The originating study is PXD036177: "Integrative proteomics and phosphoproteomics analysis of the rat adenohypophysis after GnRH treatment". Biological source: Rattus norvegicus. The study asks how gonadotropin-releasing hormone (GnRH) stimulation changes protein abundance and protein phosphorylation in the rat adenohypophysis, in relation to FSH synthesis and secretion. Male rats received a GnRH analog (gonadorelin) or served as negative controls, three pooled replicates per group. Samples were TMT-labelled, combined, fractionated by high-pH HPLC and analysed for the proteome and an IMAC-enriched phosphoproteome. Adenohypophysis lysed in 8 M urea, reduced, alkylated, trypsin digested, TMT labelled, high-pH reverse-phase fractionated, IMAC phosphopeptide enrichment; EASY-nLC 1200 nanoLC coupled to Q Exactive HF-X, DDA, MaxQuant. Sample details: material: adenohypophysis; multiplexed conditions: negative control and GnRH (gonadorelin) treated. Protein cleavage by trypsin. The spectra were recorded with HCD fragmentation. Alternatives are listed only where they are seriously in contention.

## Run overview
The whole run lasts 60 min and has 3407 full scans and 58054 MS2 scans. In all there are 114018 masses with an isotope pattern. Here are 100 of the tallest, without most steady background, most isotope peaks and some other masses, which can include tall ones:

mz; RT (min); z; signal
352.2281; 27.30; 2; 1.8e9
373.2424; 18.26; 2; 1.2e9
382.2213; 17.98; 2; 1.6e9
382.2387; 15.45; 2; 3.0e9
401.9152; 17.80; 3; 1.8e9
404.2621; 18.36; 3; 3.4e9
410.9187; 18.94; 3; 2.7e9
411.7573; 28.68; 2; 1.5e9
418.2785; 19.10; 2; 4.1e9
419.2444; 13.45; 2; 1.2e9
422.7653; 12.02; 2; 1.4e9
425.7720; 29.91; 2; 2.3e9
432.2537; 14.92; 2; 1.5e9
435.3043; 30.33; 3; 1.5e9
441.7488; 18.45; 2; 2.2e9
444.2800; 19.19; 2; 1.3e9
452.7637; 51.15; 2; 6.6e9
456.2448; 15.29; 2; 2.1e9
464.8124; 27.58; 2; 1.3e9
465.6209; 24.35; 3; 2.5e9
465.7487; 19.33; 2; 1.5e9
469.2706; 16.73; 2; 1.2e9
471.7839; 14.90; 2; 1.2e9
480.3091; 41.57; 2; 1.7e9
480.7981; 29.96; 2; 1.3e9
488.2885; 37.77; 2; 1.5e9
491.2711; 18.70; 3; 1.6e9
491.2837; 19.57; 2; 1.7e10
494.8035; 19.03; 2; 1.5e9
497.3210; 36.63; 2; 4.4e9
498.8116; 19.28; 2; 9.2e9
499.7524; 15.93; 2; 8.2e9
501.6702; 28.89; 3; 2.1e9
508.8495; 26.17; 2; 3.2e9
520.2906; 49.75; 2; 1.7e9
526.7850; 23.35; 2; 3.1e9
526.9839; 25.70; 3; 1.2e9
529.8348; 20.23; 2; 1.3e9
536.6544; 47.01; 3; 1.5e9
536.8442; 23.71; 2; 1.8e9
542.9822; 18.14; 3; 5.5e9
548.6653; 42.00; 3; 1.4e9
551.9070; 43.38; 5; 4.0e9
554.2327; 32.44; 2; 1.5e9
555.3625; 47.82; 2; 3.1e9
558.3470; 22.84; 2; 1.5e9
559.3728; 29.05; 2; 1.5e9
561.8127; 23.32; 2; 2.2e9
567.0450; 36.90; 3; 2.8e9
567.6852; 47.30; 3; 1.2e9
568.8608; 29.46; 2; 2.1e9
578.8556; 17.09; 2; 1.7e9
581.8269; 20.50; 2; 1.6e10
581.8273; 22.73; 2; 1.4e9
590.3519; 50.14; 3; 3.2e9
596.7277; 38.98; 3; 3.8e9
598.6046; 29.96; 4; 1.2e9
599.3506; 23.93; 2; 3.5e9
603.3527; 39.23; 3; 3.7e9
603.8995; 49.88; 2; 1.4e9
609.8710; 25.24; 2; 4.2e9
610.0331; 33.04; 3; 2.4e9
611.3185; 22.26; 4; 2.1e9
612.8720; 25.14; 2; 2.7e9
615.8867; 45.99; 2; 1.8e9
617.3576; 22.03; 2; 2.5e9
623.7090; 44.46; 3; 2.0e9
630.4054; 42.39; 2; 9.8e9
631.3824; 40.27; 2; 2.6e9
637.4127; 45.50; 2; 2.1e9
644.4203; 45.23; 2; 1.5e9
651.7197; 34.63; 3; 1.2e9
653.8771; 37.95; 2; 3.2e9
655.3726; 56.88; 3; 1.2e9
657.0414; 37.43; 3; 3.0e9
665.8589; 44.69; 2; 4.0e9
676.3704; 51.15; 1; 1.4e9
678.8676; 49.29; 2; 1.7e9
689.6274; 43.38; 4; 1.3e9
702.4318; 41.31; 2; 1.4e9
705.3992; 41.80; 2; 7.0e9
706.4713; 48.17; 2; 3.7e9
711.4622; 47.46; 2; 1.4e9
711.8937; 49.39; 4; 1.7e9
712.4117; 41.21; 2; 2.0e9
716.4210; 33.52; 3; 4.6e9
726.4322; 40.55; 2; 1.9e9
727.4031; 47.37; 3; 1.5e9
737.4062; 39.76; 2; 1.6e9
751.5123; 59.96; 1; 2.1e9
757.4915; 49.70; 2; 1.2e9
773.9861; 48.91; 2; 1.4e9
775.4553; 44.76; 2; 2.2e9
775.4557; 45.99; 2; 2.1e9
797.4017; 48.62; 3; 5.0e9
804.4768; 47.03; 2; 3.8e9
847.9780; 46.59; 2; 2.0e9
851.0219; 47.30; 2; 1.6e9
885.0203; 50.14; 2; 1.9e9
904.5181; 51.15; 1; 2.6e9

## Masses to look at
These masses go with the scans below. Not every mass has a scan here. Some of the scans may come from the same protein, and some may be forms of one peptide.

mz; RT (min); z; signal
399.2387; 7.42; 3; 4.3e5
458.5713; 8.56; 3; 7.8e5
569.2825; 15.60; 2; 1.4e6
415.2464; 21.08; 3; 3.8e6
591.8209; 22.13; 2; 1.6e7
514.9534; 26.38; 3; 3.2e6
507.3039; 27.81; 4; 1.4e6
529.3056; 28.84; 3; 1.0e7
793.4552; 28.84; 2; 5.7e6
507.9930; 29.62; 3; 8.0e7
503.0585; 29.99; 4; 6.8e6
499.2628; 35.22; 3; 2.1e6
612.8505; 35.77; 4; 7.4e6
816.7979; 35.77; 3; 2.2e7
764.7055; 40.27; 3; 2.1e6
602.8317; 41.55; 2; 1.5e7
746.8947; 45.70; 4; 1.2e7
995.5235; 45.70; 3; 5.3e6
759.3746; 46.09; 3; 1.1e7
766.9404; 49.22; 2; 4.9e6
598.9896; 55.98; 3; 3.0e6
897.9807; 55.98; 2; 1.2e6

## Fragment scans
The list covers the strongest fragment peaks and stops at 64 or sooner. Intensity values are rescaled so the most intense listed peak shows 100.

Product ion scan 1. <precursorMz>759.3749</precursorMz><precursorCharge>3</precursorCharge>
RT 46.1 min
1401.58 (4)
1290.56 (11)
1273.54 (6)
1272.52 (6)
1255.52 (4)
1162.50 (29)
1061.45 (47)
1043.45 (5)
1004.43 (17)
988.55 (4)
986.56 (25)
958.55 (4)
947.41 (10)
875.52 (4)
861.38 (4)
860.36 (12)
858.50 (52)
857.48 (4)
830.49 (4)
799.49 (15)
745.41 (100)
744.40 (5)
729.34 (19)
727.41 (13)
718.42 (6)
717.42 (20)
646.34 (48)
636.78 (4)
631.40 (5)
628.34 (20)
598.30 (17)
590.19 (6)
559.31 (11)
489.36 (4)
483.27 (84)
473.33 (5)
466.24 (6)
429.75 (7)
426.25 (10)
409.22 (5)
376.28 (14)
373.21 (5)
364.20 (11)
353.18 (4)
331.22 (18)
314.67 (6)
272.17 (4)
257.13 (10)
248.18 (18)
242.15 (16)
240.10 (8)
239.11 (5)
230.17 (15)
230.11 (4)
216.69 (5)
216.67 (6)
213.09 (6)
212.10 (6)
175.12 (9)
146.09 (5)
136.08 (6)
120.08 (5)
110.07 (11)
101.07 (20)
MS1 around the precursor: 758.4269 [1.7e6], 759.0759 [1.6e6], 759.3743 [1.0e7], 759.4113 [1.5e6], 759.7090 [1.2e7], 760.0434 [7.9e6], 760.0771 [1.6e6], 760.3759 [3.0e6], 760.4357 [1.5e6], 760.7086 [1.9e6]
Candidate peptides:
1) [TMT6plex]-TPMSVLQQTGGSMMDGPGPR | 99%
Protein: Serine/arginine repetitive matrix 2 (Srrm2, A0A8I6A2Y2)
Fragment annotation: 101.07 is Imm-Q | 175.12 is y1 | 212.10 is int GPG | 230.11 is int QT | 230.17 is intact tag | 242.15 is int LQ | 257.13 is int QQ | 272.17 is y2 | 331.22 is b1 | 409.22 is y4-NH3 | 426.25 is y4 | 466.24 is y5-NH3 | 483.27 is y5 | 559.31 is b3 | 598.30 is y6 | 628.34 is b4-H2O | 636.78 is y13-H2O++ | 646.34 is b4 | 717.42 is a5 | 727.41 is b5-H2O | 729.34 is y7 | 745.41 is b5 | 858.50 is b6 | 947.41 is y9 | 986.56 is b7 | 1004.43 is y10 | 1043.45 is y11-H2O | 1061.45 is y11 | 1162.50 is y12 | 1273.54 is y13-NH3 | 1290.56 is y13 | 1401.58 is y14-NH3

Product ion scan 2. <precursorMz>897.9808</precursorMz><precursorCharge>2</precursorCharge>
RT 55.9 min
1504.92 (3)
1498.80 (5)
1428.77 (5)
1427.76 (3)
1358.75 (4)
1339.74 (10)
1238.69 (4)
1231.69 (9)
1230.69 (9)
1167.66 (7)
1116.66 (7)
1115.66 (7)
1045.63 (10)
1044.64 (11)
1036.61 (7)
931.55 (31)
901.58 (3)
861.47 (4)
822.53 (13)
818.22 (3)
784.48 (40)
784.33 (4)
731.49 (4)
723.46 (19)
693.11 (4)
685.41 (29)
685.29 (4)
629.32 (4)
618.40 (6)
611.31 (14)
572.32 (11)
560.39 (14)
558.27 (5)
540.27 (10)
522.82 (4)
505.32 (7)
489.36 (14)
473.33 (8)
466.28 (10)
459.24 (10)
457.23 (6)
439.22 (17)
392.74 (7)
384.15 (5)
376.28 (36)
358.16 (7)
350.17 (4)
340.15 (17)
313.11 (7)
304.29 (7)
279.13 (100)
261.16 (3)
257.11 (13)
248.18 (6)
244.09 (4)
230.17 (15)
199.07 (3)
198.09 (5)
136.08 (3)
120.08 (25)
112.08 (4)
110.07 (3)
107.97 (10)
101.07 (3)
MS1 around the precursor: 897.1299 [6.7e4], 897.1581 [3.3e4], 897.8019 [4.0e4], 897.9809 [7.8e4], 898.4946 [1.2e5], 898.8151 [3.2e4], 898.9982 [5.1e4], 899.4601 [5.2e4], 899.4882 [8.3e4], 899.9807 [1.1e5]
Candidate peptides:
1) [TMT6plex]-NDLIVFLADQSAPY | 99%
Protein: T-cell immunomodulatory protein (Itfg1, Q8R4E1)
Fragment annotation: 101.07 is Imm-Q | 120.08 is Imm-F | 136.08 is Imm-Y | 230.17 is intact tag | 244.09 is int DQ | 261.16 is int FL | 279.13 is y2 | 350.17 is y3 | 459.24 is b2 | 572.32 is b3 | 685.41 is b4 | 784.48 is b5 | 931.55 is b6 | 1044.64 is b7 | 1115.66 is b8 | 1116.66 is b8 isotope | 1230.69 is b9 | 1231.69 is b9 isotope | 1358.75 is b10 | 1427.76 is b11-H2O | 1428.77 is b11-NH3 | 1498.80 is b12-H2O

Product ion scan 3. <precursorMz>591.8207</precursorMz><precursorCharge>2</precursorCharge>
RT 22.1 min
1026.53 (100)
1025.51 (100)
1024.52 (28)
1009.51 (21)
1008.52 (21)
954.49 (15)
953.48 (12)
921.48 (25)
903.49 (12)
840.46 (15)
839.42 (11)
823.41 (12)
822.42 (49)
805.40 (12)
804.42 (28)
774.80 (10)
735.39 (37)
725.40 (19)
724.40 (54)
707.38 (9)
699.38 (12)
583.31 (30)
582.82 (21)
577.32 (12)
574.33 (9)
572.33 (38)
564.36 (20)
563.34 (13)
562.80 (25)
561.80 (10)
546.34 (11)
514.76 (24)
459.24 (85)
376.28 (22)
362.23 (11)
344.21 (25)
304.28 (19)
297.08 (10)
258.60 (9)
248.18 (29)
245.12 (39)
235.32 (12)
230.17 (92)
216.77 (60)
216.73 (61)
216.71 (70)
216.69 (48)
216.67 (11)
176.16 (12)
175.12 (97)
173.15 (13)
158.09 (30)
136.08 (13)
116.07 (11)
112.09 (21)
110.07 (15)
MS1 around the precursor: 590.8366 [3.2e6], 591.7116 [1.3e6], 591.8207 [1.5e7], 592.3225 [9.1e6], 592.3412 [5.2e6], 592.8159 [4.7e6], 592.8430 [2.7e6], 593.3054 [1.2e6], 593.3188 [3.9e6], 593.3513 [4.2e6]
Candidate peptides:
1) [TMT6plex]-NDIYSVSR | 99%
Protein: ATP-dependent RNA helicase SUPV3L1, mitochondrial (Supv3l1, Q5EBA1)
Fragment annotation: 112.09 is Imm-R-NH3 | 136.08 is Imm-Y | 158.09 is y1-NH3 | 175.12 is y1 | 230.17 is intact tag | 245.12 is y2-NH3 | 344.21 is b1 | 459.24 is b2 | 572.33 is b3 | 582.82 is prec-H2O++ | 583.31 is prec-NH3++ | 707.38 is y6-NH3 | 724.40 is y6 | 735.39 is b4 | 804.42 is b5-H2O | 805.40 is b5-NH3 | 822.42 is b5 | 839.42 is y7 | 903.49 is b6-H2O | 921.48 is b6 | 1008.52 is b7

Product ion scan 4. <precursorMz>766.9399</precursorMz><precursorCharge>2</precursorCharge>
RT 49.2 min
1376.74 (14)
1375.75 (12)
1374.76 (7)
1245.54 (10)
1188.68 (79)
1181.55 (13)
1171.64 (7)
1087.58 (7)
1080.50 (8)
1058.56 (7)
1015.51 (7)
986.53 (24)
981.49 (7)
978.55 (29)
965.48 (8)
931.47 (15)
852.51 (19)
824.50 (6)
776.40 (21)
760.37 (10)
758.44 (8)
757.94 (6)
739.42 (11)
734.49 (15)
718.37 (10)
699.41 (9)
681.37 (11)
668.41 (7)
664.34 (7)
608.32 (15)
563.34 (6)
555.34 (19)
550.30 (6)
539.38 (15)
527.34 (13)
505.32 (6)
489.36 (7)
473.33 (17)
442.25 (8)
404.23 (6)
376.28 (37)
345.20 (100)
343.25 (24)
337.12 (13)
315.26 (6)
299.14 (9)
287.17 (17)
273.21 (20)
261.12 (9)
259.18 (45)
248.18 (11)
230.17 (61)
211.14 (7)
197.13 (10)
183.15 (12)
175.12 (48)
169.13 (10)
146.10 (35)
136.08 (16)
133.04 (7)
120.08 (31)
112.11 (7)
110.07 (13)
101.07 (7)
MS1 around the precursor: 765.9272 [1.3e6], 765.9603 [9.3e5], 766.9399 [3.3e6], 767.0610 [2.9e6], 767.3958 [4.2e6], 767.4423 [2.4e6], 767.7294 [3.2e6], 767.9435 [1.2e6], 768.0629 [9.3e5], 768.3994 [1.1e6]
Candidate peptides:
1) [TMT6plex]-DPLPSLPYFVR | 99%
Protein: Large ribosomal subunit protein mL49 (Mrpl49, A0A8I6AG94)
Fragment annotation: 120.08 is Imm-F | 136.08 is Imm-Y | 175.12 is y1 | 230.17 is intact tag | 345.20 is b1 | 404.23 is y3-NH3 | 442.25 is b2 | 527.34 is a3 | 555.34 is b3 | 664.34 is y5-NH3 | 681.37 is y5 | 739.42 is b5 | 757.94 is prec-H2O++ | 758.44 is prec-H2O++ isotope | 852.51 is b6 | 978.55 is y8 | 1188.68 is y10

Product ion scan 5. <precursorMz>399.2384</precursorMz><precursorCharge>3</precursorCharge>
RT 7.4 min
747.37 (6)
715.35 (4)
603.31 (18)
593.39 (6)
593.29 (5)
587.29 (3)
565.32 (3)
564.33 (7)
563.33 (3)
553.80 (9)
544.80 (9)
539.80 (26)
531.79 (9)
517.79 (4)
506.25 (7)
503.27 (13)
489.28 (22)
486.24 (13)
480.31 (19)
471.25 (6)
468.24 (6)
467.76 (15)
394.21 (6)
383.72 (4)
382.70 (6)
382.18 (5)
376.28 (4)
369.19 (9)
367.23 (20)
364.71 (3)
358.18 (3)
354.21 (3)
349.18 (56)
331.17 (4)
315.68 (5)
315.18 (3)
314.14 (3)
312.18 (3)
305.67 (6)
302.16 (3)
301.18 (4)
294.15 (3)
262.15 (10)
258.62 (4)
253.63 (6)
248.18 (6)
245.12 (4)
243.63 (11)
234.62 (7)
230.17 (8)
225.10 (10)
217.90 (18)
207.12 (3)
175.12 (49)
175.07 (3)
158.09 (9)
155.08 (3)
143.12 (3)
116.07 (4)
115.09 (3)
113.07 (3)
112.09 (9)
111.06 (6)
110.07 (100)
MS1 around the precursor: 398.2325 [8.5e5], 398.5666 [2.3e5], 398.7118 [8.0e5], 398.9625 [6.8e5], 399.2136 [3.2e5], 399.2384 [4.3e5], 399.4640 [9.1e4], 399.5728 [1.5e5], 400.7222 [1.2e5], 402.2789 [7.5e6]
Candidate peptides:
1) [TMT6plex]-HLIPHGHR | 99%
Protein: Ral GEF with PH domain and SH3 binding motif 2 (Ralgps2, A0A0G2JTI5)
Fragment annotation: 110.07 is Imm-H | 112.09 is Imm-R-NH3 | 158.09 is y1-NH3 | 175.12 is y1 | 230.17 is intact tag | 253.63 is y4++ | 302.16 is y5++ | 312.18 is y2 | 367.23 is b1 | 369.19 is y3 | 480.31 is b2 | 506.25 is y4 | 593.39 is b3 | 603.31 is y5

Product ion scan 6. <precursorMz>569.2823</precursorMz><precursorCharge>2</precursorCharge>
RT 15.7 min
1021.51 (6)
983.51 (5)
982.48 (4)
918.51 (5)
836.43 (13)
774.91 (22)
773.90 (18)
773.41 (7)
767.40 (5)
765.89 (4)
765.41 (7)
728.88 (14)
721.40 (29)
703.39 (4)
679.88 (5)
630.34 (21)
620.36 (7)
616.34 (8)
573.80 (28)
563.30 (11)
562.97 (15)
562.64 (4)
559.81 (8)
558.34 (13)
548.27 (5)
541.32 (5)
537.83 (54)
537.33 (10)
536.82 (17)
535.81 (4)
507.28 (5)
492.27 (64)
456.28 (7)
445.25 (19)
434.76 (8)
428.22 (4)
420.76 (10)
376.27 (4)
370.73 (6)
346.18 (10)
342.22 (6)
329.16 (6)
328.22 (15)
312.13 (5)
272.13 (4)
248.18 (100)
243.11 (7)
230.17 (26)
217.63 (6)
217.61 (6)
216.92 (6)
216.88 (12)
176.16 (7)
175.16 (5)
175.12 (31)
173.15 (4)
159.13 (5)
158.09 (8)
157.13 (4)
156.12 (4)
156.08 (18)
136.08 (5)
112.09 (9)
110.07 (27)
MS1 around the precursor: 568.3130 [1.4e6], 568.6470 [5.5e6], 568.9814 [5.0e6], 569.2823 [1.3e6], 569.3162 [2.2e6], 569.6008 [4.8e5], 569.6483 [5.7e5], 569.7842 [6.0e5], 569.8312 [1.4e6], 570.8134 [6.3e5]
Candidate peptides:
1) [TMT6plex]-NYIM[Oxidation]QSH | 70%
2) anything else | 30%
Protein: ATP-dependent RNA helicase SUPV3L1, mitochondrial (Supv3l1, Q5EBA1), if the peptide is right
Fragment annotation: 110.07 is Imm-H | 136.08 is Imm-Y | 156.08 is y1 | 230.17 is intact tag | 243.11 is y2 | 507.28 is b2 | 620.36 is b3 | 767.40 is b4 | 982.48 is b6

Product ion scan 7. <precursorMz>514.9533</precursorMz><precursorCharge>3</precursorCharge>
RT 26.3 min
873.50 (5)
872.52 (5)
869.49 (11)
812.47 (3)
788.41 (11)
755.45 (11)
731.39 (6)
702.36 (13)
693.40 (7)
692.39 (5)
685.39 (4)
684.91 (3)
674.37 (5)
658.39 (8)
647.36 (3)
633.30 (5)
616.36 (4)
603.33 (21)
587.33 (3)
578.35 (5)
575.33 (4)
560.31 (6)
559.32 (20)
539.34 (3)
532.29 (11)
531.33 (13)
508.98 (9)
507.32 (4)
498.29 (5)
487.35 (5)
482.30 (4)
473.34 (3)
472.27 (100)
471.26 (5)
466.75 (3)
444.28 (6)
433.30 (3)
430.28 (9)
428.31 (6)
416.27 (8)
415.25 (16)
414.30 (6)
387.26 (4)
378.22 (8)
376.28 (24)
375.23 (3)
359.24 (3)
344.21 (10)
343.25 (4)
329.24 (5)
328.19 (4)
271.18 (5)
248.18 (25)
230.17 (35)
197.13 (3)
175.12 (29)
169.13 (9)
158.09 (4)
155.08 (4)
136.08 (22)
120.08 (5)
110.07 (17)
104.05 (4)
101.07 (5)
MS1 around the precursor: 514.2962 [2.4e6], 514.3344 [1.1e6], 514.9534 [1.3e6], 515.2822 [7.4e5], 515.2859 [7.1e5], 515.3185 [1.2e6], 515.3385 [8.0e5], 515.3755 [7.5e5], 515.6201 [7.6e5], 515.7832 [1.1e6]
Candidate peptides: no peptide assigned

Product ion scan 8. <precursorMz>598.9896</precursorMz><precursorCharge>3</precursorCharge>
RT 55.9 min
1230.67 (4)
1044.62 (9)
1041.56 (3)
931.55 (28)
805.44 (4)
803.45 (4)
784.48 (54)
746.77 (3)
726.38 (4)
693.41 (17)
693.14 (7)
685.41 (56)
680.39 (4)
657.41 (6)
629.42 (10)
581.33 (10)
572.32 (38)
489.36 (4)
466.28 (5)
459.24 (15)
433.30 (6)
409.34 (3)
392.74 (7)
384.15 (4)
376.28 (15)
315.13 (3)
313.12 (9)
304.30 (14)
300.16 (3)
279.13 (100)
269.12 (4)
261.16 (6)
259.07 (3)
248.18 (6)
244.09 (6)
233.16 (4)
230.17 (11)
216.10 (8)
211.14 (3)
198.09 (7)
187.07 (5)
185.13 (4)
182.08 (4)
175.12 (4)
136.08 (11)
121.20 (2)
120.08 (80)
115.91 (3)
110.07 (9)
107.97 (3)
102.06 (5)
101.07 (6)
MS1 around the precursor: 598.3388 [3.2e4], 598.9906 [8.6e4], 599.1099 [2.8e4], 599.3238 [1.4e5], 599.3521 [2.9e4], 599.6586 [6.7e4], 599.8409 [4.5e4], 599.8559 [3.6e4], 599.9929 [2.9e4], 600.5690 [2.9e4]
The same neutral mass as scan 2, at another charge and at about the same time. Recurring here: scan 2's b2, b3, b4, b5, b6, b7 and y2.
Candidate peptides:
1) [TMT6plex]-NDLIVFLADQSAPY | 99%
Protein: T-cell immunomodulatory protein (Itfg1, Q8R4E1)
Fragment annotation: 101.07 is Imm-Q | 120.08 is Imm-F | 136.08 is Imm-Y | 182.08 is y1 | 185.13 is int LA | 187.07 is int AD | 198.09 is int QS-H2O | 216.10 is int QS | 230.17 is intact tag | 233.16 is int FL-CO | 244.09 is int DQ | 261.16 is int FL | 279.13 is y2 | 315.13 is int ADQ | 459.24 is b2 | 572.32 is b3 | 657.41 is a4 | 685.41 is b4 | 784.48 is b5 | 931.55 is b6 | 1044.62 is b7

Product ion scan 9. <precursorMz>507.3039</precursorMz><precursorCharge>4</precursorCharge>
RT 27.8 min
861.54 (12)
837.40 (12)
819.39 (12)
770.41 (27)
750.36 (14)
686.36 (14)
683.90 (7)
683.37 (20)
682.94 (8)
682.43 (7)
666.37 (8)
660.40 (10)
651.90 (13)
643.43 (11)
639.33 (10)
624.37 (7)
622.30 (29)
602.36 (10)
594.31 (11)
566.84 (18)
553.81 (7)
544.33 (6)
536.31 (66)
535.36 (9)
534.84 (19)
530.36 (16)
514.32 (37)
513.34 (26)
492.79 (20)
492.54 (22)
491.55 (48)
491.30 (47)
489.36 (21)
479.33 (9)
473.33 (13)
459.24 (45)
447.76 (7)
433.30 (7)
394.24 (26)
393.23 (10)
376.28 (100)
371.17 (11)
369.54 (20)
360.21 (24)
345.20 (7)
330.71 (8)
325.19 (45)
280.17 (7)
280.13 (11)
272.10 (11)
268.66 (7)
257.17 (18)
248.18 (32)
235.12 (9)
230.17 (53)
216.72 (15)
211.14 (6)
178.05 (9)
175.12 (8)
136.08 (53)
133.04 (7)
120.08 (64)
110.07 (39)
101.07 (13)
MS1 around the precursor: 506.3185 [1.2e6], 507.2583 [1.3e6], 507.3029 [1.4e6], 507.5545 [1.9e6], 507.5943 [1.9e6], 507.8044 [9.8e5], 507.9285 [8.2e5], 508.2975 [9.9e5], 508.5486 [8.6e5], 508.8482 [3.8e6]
Candidate peptides:
1) [TMT6plex]-N[Deamidated]GM[Oxidation]ILK[TMT6plex]PHFHK[TMT6plex] | 98%
Protein: Large ribosomal subunit protein eL13 (Rpl13, P41123)
Fragment annotation: 110.07 is Imm-H | 120.08 is Imm-F | 230.17 is intact tag | 257.17 is y2++ | 330.71 is y3++ | 345.20 is b1 | 376.28 is y1 | 447.76 is y5++ | 491.30 is prec-CH4SO++++ | 491.55 is prec-CH4SO++++ isotope | 513.34 is y2 | 566.84 is b6++ | 660.40 is y3 | 682.94 is y7++ | 683.90 is b8++

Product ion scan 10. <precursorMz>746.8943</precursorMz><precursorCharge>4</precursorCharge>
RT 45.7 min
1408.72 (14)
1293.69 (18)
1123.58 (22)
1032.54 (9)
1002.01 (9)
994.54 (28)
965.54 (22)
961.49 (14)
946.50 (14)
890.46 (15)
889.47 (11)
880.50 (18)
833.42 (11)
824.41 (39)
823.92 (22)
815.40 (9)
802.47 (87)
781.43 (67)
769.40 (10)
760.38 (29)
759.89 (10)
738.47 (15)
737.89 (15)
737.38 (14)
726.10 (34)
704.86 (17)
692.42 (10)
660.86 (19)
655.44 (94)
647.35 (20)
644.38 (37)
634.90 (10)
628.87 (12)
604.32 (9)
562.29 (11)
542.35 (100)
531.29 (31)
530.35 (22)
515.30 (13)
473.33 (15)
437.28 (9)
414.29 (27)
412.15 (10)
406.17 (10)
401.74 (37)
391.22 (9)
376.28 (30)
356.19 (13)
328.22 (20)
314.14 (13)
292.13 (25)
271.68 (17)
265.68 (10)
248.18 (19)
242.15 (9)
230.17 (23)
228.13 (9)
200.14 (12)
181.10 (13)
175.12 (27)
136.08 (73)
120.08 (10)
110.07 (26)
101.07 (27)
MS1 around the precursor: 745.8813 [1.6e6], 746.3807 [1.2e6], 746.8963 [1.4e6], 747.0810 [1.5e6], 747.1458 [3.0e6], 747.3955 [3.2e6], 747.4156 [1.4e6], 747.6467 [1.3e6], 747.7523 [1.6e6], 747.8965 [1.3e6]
Candidate peptides:
1) [TMT6plex]-AIQIM[Oxidation]YQNLQQDGLENVHLEQVR | 99%
Protein: Carboxypeptidase Q (Cpq, Q6IRK9)
Fragment annotation: 101.07 is Imm-Q | 110.07 is Imm-H | 136.08 is Imm-Y | 175.12 is y1 | 200.14 is int NL-CO | 228.13 is int NL | 230.17 is intact tag | 242.15 is int IQ | 292.13 is int YQ | 356.19 is int QNL | 391.22 is y6++ | 406.17 is int YQN | 414.29 is b2 | 531.29 is y4 | 542.35 is b3 | 562.29 is y9++ | 644.38 is y5 | 647.35 is y11++ | 655.44 is b4 | 704.86 is y12++ | 738.47 is b5-CH4SO | 759.89 is y13-H2O++ | 760.38 is y13-NH3++ | 781.43 is y6 | 802.47 is b5 | 823.92 is y14-H2O++ | 824.41 is y14-NH3++ | 880.50 is y7 | 889.47 is y15++ | 946.50 is y16++ | 965.54 is b6 | 994.54 is y8 | 1002.01 is y17-NH3++ | 1123.58 is y9 | 1293.69 is y11 | 1408.72 is y12

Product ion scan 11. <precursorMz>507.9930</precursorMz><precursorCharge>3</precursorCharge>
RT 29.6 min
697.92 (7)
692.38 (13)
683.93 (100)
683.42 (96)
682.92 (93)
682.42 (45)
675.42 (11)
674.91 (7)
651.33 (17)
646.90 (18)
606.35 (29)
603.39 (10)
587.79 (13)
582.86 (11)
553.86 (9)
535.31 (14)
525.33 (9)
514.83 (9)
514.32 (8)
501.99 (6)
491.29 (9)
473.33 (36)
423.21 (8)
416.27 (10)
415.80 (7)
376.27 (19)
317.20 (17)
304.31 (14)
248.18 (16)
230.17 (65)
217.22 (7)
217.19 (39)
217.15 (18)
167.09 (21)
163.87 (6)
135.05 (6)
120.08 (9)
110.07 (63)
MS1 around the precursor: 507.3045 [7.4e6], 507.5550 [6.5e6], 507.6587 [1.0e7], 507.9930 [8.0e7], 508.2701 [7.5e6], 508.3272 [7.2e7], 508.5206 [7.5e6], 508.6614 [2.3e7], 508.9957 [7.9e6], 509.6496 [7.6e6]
Candidate peptides:
1) [TMT6plex]-SVFEK[TMT6plex]PK[TMT6plex] | 99%
Protein: T-cell immunomodulatory protein (Itfg1, Q8R4E1)
Fragment annotation: 120.08 is Imm-F | 230.17 is intact tag | 317.20 is b1 | 376.27 is y1 | 415.80 is y3++ | 416.27 is b2 | 473.33 is y2 | 501.99 is prec-H2O+++ | 525.33 is b5++ | 553.86 is y5++ | 603.39 is y6++ | 692.38 is b4

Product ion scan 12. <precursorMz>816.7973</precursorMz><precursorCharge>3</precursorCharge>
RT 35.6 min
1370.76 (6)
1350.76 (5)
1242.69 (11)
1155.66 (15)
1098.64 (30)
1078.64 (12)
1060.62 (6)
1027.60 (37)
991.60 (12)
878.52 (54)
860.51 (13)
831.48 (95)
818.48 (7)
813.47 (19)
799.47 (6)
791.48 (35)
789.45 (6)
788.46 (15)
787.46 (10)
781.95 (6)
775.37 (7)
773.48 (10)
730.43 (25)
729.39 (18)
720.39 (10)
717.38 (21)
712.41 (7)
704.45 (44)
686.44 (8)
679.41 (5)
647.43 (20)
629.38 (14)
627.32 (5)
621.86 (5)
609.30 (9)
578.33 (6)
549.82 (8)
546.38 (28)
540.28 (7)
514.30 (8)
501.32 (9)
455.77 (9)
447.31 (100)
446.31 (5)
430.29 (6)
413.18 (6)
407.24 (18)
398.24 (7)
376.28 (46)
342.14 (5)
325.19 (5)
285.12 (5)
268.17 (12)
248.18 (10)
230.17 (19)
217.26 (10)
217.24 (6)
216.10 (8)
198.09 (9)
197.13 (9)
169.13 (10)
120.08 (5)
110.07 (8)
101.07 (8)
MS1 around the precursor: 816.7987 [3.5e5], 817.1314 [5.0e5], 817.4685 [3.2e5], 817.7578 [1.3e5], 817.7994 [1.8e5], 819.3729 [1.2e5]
Candidate peptides:
1) [TMT6plex]-SIAQTTPVAGSQSLSSGTVAK[TMT6plex] | 99%
Protein: Serine/arginine repetitive matrix 2 (Srrm2, A0A8I6A2Y2)
Fragment annotation: 101.07 is Imm-Q | 169.13 is int PV-CO | 197.13 is int PV | 198.09 is int SQ-H2O | 216.10 is int SQ | 230.17 is intact tag | 268.17 is int PVA | 325.19 is int PVAG | 376.28 is y1 | 430.29 is b2 | 447.31 is y2 | 501.32 is b3 | 540.28 is int PVAGSQ | 546.38 is y3 | 629.38 is b4 | 647.43 is y4 | 686.44 is y5-H2O | 704.45 is y5 | 730.43 is b5 | 773.48 is y6-H2O | 791.48 is y6 | 813.47 is b6-H2O | 831.48 is b6 | 860.51 is y7-H2O | 878.52 is y7 | 991.60 is y8 | 1027.60 is b8 | 1060.62 is y9-H2O | 1078.64 is y9 | 1098.64 is b9 | 1155.66 is b10 | 1242.69 is b11 | 1350.76 is y12 | 1370.76 is b12

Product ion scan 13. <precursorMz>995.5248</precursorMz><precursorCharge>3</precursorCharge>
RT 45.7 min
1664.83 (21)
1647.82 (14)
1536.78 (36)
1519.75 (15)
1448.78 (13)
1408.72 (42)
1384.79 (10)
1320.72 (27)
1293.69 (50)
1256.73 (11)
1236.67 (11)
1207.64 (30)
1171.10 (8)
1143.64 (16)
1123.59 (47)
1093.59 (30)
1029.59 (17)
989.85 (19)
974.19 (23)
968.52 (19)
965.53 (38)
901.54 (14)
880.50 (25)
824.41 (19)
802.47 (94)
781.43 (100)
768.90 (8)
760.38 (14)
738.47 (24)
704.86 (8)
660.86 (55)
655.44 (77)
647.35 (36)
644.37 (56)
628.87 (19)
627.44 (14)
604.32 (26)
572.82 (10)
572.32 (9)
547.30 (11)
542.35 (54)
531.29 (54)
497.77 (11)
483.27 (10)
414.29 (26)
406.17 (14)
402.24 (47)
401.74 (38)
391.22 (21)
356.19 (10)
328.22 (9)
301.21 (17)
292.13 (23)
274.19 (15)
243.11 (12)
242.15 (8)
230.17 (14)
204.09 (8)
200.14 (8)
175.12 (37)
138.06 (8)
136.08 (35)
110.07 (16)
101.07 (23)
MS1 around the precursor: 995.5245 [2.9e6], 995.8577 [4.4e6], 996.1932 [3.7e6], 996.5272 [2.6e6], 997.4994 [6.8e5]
Same neutral mass as scan 10, in a different charge state and at about the same time. Shared peaks include that scan's y6, y6++, y7, y9, y11, y11++, y12 and y12++.
Candidate peptides:
1) [TMT6plex]-AIQIM[Oxidation]YQNLQQDGLENVHLEQVR | 99%
Protein: Carboxypeptidase Q (Cpq, Q6IRK9)
Fragment annotation: 101.07 is Imm-Q | 110.07 is Imm-H | 136.08 is Imm-Y | 175.12 is y1 | 230.17 is intact tag | 242.15 is int IQ | 243.11 is int QN | 274.19 is y2 | 292.13 is int YQ | 301.21 is b1 | 356.19 is int QNL | 391.22 is y6++ | 402.24 is y3 | 406.17 is int YQN | 414.29 is b2 | 497.77 is y8++ | 531.29 is y4 | 542.35 is b3 | 627.44 is a4 | 644.37 is y5 | 647.35 is y11++ | 655.44 is b4 | 704.86 is y12++ | 738.47 is b5-CH4SO | 760.38 is y13-NH3++ | 768.90 is y13++ | 781.43 is y6 | 802.47 is b5 | 824.41 is y14-NH3++ | 880.50 is y7 | 901.54 is b6-CH4SO | 965.53 is b6 | 974.19 is prec-CH4SO+++ | 989.85 is prec-NH3+++ | 1029.59 is b7-CH4SO | 1093.59 is b7 | 1123.59 is y9 | 1143.64 is b8-CH4SO | 1171.10 is b18++ | 1207.64 is b8 | 1236.67 is y10 | 1256.73 is b9-CH4SO | 1293.69 is y11 | 1320.72 is b9 | 1384.79 is b10-CH4SO | 1408.72 is y12 | 1448.78 is b10 | 1519.75 is y13-NH3 | 1536.78 is y13 | 1647.82 is y14-NH3 | 1664.83 is y14

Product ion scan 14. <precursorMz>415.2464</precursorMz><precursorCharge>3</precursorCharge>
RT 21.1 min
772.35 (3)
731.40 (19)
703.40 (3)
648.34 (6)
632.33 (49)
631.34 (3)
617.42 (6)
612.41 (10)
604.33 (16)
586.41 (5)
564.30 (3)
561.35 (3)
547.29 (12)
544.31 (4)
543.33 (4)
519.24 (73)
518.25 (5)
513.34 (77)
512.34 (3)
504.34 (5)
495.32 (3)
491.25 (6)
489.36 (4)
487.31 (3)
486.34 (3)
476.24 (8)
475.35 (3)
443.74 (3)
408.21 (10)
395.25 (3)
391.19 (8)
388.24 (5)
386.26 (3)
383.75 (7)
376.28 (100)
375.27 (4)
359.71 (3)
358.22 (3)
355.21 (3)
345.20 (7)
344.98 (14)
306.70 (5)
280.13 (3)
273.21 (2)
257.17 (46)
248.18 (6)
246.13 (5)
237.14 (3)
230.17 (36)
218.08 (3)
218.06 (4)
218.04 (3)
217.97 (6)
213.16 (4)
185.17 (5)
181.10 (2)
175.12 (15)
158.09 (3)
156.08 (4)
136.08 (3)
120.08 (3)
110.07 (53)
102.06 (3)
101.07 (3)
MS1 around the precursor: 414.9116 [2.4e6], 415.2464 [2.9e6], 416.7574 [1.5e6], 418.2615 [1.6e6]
Candidate peptides:
1) [TMT6plex]-DVMGVHK[TMT6plex] | 80%
2) anything else | 20%
Protein: Synaptotagmin 10 (Syt10, A0A8L2QAR7), if the peptide is right
Fragment annotation: 110.07 is Imm-H | 230.17 is intact tag | 237.14 is int VH | 257.17 is y2++ | 306.70 is y3++ | 345.20 is b1 | 376.28 is y1 | 495.32 is y2-H2O | 513.34 is y2 | 604.33 is a4 | 612.41 is y3 | 632.33 is b4 | 731.40 is b5

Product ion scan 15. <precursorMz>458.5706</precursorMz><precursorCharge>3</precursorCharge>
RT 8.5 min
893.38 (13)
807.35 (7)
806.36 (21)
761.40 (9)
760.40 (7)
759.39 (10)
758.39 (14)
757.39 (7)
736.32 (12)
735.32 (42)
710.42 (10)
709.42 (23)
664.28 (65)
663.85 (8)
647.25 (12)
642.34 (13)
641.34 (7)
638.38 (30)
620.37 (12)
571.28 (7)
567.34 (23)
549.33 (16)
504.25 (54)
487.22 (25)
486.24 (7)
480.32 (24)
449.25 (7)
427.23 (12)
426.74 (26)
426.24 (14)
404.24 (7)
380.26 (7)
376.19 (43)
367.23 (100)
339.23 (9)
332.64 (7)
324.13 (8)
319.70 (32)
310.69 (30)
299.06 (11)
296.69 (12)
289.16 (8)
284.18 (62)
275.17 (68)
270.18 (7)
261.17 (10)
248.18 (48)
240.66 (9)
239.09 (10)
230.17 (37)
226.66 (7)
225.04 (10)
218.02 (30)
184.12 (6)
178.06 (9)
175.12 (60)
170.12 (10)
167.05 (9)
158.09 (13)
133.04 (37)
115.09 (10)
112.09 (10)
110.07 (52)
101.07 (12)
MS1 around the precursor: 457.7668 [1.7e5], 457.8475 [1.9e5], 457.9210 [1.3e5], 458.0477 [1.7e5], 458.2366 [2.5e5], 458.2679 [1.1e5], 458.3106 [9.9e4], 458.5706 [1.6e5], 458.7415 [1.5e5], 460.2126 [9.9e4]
Candidate peptides:
1) [TMT6plex]-HLSAAC[Carbamidomethyl]QSNR isolated at M+1 | 99%
Protein: Ral GEF with PH domain and SH3 binding motif 2 (Ralgps2, A0A0G2JTI5)
Fragment annotation: 101.07 is Imm-Q | 110.07 is Imm-H | 112.09 is Imm-R-NH3 | 133.04 is Imm-C(cam) | 158.09 is y1-NH3 | 175.12 is y1 | 184.12 is b1++ | 230.17 is intact tag | 240.66 is b2++ | 275.17 is b3-H2O++ | 284.18 is b3++ | 289.16 is y2 | 310.69 is b4-H2O++ | 319.70 is b4++ | 324.13 is y5-NH3++ | 332.64 is y5++ | 339.23 is a1 | 367.23 is b1 | 376.19 is y3 | 480.32 is b2 | 486.24 is y4-H2O | 487.22 is y4-NH3 | 504.25 is y4 | 549.33 is b3-H2O | 567.34 is b3 | 620.37 is b4-H2O | 638.38 is b4 | 647.25 is y5-NH3 | 664.28 is y5 | 709.42 is b5 | 735.32 is y6 | 806.36 is y7 | 893.38 is y8

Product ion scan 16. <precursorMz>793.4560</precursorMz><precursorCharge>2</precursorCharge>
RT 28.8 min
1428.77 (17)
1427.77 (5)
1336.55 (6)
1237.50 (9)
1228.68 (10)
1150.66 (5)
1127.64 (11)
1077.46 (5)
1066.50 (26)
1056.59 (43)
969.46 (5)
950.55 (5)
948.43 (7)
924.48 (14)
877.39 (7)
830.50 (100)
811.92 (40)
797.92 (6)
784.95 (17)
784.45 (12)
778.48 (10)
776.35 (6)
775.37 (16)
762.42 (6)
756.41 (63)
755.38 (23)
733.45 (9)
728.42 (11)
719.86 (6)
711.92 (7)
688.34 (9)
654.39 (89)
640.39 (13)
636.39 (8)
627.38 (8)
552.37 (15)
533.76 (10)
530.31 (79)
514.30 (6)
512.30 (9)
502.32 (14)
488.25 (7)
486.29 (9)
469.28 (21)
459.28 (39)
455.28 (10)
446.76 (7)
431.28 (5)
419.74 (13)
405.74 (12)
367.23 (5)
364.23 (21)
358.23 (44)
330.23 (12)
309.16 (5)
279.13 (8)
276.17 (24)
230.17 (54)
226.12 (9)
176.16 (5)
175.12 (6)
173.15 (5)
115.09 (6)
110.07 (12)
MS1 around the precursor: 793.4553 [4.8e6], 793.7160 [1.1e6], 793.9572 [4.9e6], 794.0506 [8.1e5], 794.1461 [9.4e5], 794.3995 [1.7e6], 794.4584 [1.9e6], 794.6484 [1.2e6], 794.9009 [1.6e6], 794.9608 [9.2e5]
Candidate peptides:
1) [TMT6plex]-QTAPEPPK[TMT6plex]PY | 99%
Protein: Serine/arginine repetitive matrix 2 (Srrm2, A0A8I6A2Y2)
Fragment annotation: 230.17 is intact tag | 279.13 is y2 | 330.23 is a1 | 358.23 is b1 | 431.28 is a2 | 459.28 is b2 | 502.32 is a3 | 512.30 is b3-H2O | 530.31 is b3 | 552.37 is int PPK[TMT6plex] | 636.39 is y3 | 654.39 is b8++ | 728.42 is a5 | 733.45 is y4 | 756.41 is b5 | 784.45 is prec-H2O++ | 784.95 is prec-NH3++ | 830.50 is y5 | 1056.59 is y7 | 1127.64 is y8 | 1228.68 is y9

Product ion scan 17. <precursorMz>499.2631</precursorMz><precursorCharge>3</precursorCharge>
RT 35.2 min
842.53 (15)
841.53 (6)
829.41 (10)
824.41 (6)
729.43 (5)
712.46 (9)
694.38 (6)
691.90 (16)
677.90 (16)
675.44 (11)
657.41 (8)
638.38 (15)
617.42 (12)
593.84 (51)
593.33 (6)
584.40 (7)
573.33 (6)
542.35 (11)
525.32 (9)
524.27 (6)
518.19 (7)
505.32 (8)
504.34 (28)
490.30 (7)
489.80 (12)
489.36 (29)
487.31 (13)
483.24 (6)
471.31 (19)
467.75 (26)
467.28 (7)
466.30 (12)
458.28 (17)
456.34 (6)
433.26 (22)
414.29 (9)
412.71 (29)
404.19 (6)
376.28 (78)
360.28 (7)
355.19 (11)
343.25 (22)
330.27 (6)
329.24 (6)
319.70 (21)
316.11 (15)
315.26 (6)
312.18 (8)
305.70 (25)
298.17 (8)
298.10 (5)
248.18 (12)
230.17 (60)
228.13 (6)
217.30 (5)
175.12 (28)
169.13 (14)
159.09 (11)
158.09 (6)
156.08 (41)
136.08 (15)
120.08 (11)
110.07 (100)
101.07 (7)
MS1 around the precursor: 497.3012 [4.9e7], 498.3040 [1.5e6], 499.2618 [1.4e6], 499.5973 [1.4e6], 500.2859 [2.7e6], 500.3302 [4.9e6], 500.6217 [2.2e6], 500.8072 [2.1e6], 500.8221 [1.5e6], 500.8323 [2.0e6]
Candidate peptides:
1) [TMT6plex]-LASHLNLAMC[Carbamidomethyl]H | 99%
Protein: Peptidyl-prolyl cis-trans isomerase FKBP4 (Fkbp4, Q9QVC8)
Fragment annotation: 110.07 is Imm-H | 156.08 is y1 | 230.17 is intact tag | 298.10 is y2-H2O | 315.26 is a1 | 316.11 is y2 | 319.70 is b4++ | 343.25 is b1 | 414.29 is b2 | 433.26 is b6++ | 489.80 is b7++ | 518.19 is y4 | 525.32 is b8++ | 638.38 is b4

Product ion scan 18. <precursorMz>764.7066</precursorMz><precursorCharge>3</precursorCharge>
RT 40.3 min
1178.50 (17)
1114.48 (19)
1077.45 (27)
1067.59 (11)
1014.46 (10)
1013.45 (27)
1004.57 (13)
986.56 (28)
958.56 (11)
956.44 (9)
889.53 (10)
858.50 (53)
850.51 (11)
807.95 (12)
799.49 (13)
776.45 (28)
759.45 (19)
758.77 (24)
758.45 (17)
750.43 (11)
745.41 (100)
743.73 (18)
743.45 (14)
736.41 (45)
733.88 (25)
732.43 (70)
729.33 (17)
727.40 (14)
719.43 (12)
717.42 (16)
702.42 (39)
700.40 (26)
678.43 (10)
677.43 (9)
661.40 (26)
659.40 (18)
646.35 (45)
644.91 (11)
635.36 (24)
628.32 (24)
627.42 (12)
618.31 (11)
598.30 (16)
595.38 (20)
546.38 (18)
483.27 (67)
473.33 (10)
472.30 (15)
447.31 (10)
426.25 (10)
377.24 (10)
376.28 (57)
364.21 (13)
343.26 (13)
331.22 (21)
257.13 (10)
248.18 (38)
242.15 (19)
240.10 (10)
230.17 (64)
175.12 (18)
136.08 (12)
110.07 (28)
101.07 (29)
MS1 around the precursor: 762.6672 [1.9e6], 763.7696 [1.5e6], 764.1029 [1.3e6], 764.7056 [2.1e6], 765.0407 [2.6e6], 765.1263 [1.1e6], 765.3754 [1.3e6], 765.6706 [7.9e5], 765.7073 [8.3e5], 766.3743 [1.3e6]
Compared with scan 1, this peptide measures about 16.00 Da heavier. Recurring here: that scan's b5, b6, b7, y1, y4, y5, y6 and y7. Moved by the same mass: that scan's y11 to 1077.45, y12 to 1178.50.
Candidate peptides:
1) [TMT6plex]-TPMSVLQQTGGSM[Oxidation]MDGPGPR | 90%
2) [TMT6plex]-TPMSVLQQTGGSMM[Oxidation]DGPGPR | 5%
Too few site-determining ions to place the modification firmly.
Protein: Serine/arginine repetitive matrix 2 (Srrm2, A0A8I6A2Y2)
Fragment annotation (best match): 101.07 is Imm-Q | 175.12 is y1 | 230.17 is intact tag | 331.22 is b1 | 426.25 is y4 | 483.27 is y5 | 598.30 is y6 | 646.35 is b4 | 717.42 is a5 | 727.40 is b5-H2O | 729.33 is y7 | 745.41 is b5 | 858.50 is b6 | 958.56 is a7 | 986.56 is b7 | 1013.45 is y11-CH4SO | 1077.45 is y11 | 1178.50 is y12

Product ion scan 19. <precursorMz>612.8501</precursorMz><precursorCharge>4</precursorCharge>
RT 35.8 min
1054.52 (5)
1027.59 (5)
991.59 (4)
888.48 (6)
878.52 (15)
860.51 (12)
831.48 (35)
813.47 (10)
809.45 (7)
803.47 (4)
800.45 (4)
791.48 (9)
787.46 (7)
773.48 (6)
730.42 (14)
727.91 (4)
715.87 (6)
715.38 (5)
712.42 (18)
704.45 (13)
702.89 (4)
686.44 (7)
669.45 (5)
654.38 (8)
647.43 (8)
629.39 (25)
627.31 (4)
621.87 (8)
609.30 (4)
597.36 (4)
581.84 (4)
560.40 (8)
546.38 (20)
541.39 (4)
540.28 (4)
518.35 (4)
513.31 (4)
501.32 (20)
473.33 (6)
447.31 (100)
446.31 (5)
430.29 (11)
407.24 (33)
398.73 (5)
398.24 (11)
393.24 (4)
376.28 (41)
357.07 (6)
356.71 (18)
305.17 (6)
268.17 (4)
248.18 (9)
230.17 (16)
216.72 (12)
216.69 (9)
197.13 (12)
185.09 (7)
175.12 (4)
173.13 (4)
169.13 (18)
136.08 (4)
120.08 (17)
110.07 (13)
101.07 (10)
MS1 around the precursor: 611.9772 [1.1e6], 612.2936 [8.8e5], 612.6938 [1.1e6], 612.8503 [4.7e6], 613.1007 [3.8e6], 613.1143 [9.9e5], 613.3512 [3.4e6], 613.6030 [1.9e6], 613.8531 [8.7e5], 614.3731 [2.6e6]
Same neutral mass as scan 12, at another charge and at about the same time. Shared peaks include scan 12's y1, y2, y3, y4, y5, y6, y7 and y8.
Candidate peptides:
1) [TMT6plex]-SIAQTTPVAGSQSLSSGTVAK[TMT6plex] | 99%
Protein: Serine/arginine repetitive matrix 2 (Srrm2, A0A8I6A2Y2)
Fragment annotation: 101.07 is Imm-Q | 169.13 is int PV-CO | 197.13 is int PV | 230.17 is intact tag | 268.17 is int PVA | 376.28 is y1 | 430.29 is b2 | 447.31 is y2 | 473.33 is a3 | 501.32 is b3 | 540.28 is int PVAGSQ | 546.38 is y3 | 629.39 is b4 | 647.43 is y4 | 686.44 is y5-H2O | 704.45 is y5 | 712.42 is b5-H2O | 773.48 is y6-H2O | 791.48 is y6 | 800.45 is y15-H2O++ | 809.45 is y15++ | 813.47 is b6-H2O | 831.48 is b6 | 860.51 is y7-H2O | 878.52 is y7 | 991.59 is y8 | 1027.59 is b8

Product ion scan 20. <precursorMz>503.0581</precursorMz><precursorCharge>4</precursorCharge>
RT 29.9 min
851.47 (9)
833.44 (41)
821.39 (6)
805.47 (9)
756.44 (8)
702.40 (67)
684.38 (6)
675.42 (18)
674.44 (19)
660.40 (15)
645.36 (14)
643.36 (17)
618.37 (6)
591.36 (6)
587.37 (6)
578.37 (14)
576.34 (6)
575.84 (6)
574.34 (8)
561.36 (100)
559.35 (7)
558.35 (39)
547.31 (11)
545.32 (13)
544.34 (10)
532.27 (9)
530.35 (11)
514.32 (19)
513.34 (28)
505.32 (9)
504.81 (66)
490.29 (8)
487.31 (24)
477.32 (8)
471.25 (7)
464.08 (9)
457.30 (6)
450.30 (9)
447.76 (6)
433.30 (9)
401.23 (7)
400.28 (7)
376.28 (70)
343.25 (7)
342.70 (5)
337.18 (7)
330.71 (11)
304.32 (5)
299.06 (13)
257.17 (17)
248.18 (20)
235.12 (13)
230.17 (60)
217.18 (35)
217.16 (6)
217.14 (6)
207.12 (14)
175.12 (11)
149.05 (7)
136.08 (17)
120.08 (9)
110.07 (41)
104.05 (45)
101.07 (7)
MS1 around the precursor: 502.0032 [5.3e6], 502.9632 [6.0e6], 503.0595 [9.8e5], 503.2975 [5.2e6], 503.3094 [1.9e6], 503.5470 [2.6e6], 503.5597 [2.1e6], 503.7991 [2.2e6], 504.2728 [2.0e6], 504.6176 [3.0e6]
Against scan 9, this peptide measures about 16.98 Da lighter. Recurring here: scan 9's y1, y2, y2++, y3, y3++ and y5++. Moved by the same mass, divided by the ion's charge: that scan's b6++ to 558.35, b8++ to 675.42.
Candidate peptides:
1) [TMT6plex]-NGMILK[TMT6plex]PHFHK[TMT6plex] | 99%
Protein: Large ribosomal subunit protein eL13 (Rpl13, P41123)
Fragment annotation: 104.05 is Imm-M | 110.07 is Imm-H | 120.08 is Imm-F | 230.17 is intact tag | 257.17 is y2++ | 330.71 is y3++ | 376.28 is y1 | 401.23 is b2 | 447.76 is y5++ | 513.34 is y2 | 532.27 is b3 | 545.32 is b10+++ | 558.35 is b6++ | 645.36 is b4 | 660.40 is y3 | 675.42 is b8++

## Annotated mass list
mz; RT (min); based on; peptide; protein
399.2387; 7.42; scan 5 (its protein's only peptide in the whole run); [TMT6plex]-HLIPHGHR; Ralgps2 (rests on one peptide)
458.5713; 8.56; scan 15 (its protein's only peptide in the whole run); [TMT6plex]-HLSAAC[Carbamidomethyl]QSNR isolated at M+1; Ralgps2 (rests on one peptide)
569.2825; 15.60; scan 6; [TMT6plex]-NYIM[Oxidation]QSH (uncertain); Supv3l1, if the peptide is right
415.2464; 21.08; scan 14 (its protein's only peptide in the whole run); [TMT6plex]-DVMGVHK[TMT6plex] (uncertain); Syt10, if the peptide is right (rests on one peptide)
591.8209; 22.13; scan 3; [TMT6plex]-NDIYSVSR; Supv3l1
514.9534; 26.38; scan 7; unassigned; -
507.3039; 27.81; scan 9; [TMT6plex]-N[Deamidated]GM[Oxidation]ILK[TMT6plex]PHFHK[TMT6plex]; Rpl13
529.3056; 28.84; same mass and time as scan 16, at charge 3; [TMT6plex]-QTAPEPPK[TMT6plex]PY; Srrm2
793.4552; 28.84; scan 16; [TMT6plex]-QTAPEPPK[TMT6plex]PY; Srrm2
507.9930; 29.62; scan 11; [TMT6plex]-SVFEK[TMT6plex]PK[TMT6plex]; Itfg1
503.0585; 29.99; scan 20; [TMT6plex]-NGMILK[TMT6plex]PHFHK[TMT6plex]; Rpl13
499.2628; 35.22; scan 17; [TMT6plex]-LASHLNLAMC[Carbamidomethyl]H; Fkbp4
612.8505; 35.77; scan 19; [TMT6plex]-SIAQTTPVAGSQSLSSGTVAK[TMT6plex]; Srrm2
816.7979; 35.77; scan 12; [TMT6plex]-SIAQTTPVAGSQSLSSGTVAK[TMT6plex]; Srrm2
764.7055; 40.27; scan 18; [TMT6plex]-TPMSVLQQTGGSM[Oxidation]MDGPGPR (site uncertain); Srrm2
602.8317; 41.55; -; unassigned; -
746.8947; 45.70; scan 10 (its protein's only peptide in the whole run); [TMT6plex]-AIQIM[Oxidation]YQNLQQDGLENVHLEQVR; Cpq (rests on one peptide)
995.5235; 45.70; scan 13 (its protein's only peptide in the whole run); [TMT6plex]-AIQIM[Oxidation]YQNLQQDGLENVHLEQVR; Cpq (rests on one peptide)
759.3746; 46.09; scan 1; [TMT6plex]-TPMSVLQQTGGSMMDGPGPR; Srrm2
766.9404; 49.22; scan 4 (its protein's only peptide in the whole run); [TMT6plex]-DPLPSLPYFVR; Mrpl49 (rests on one peptide)
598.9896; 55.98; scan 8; [TMT6plex]-NDLIVFLADQSAPY; Itfg1
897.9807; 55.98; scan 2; [TMT6plex]-NDLIVFLADQSAPY; Itfg1

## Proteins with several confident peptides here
- Scans 1, 12, 16, 18 and 19: 3 peptides of Serine/arginine repetitive matrix 2 (Srrm2, A0A8I6A2Y2). These scans cover residues 162-171, 2100-2119 and 2419-2439 of its 2707 residues.
- Scans 2, 8 and 11: 2 peptides of T-cell immunomodulatory protein (Itfg1, Q8R4E1). These scans cover residues 70-83 and 246-252 of its 610 residues.
- Scans 5 and 15: 2 peptides of Ral GEF with PH domain and SH3 binding motif 2 (Ralgps2, A0A0G2JTI5). These scans cover residues 332-339 and 563-572 of its 605 residues.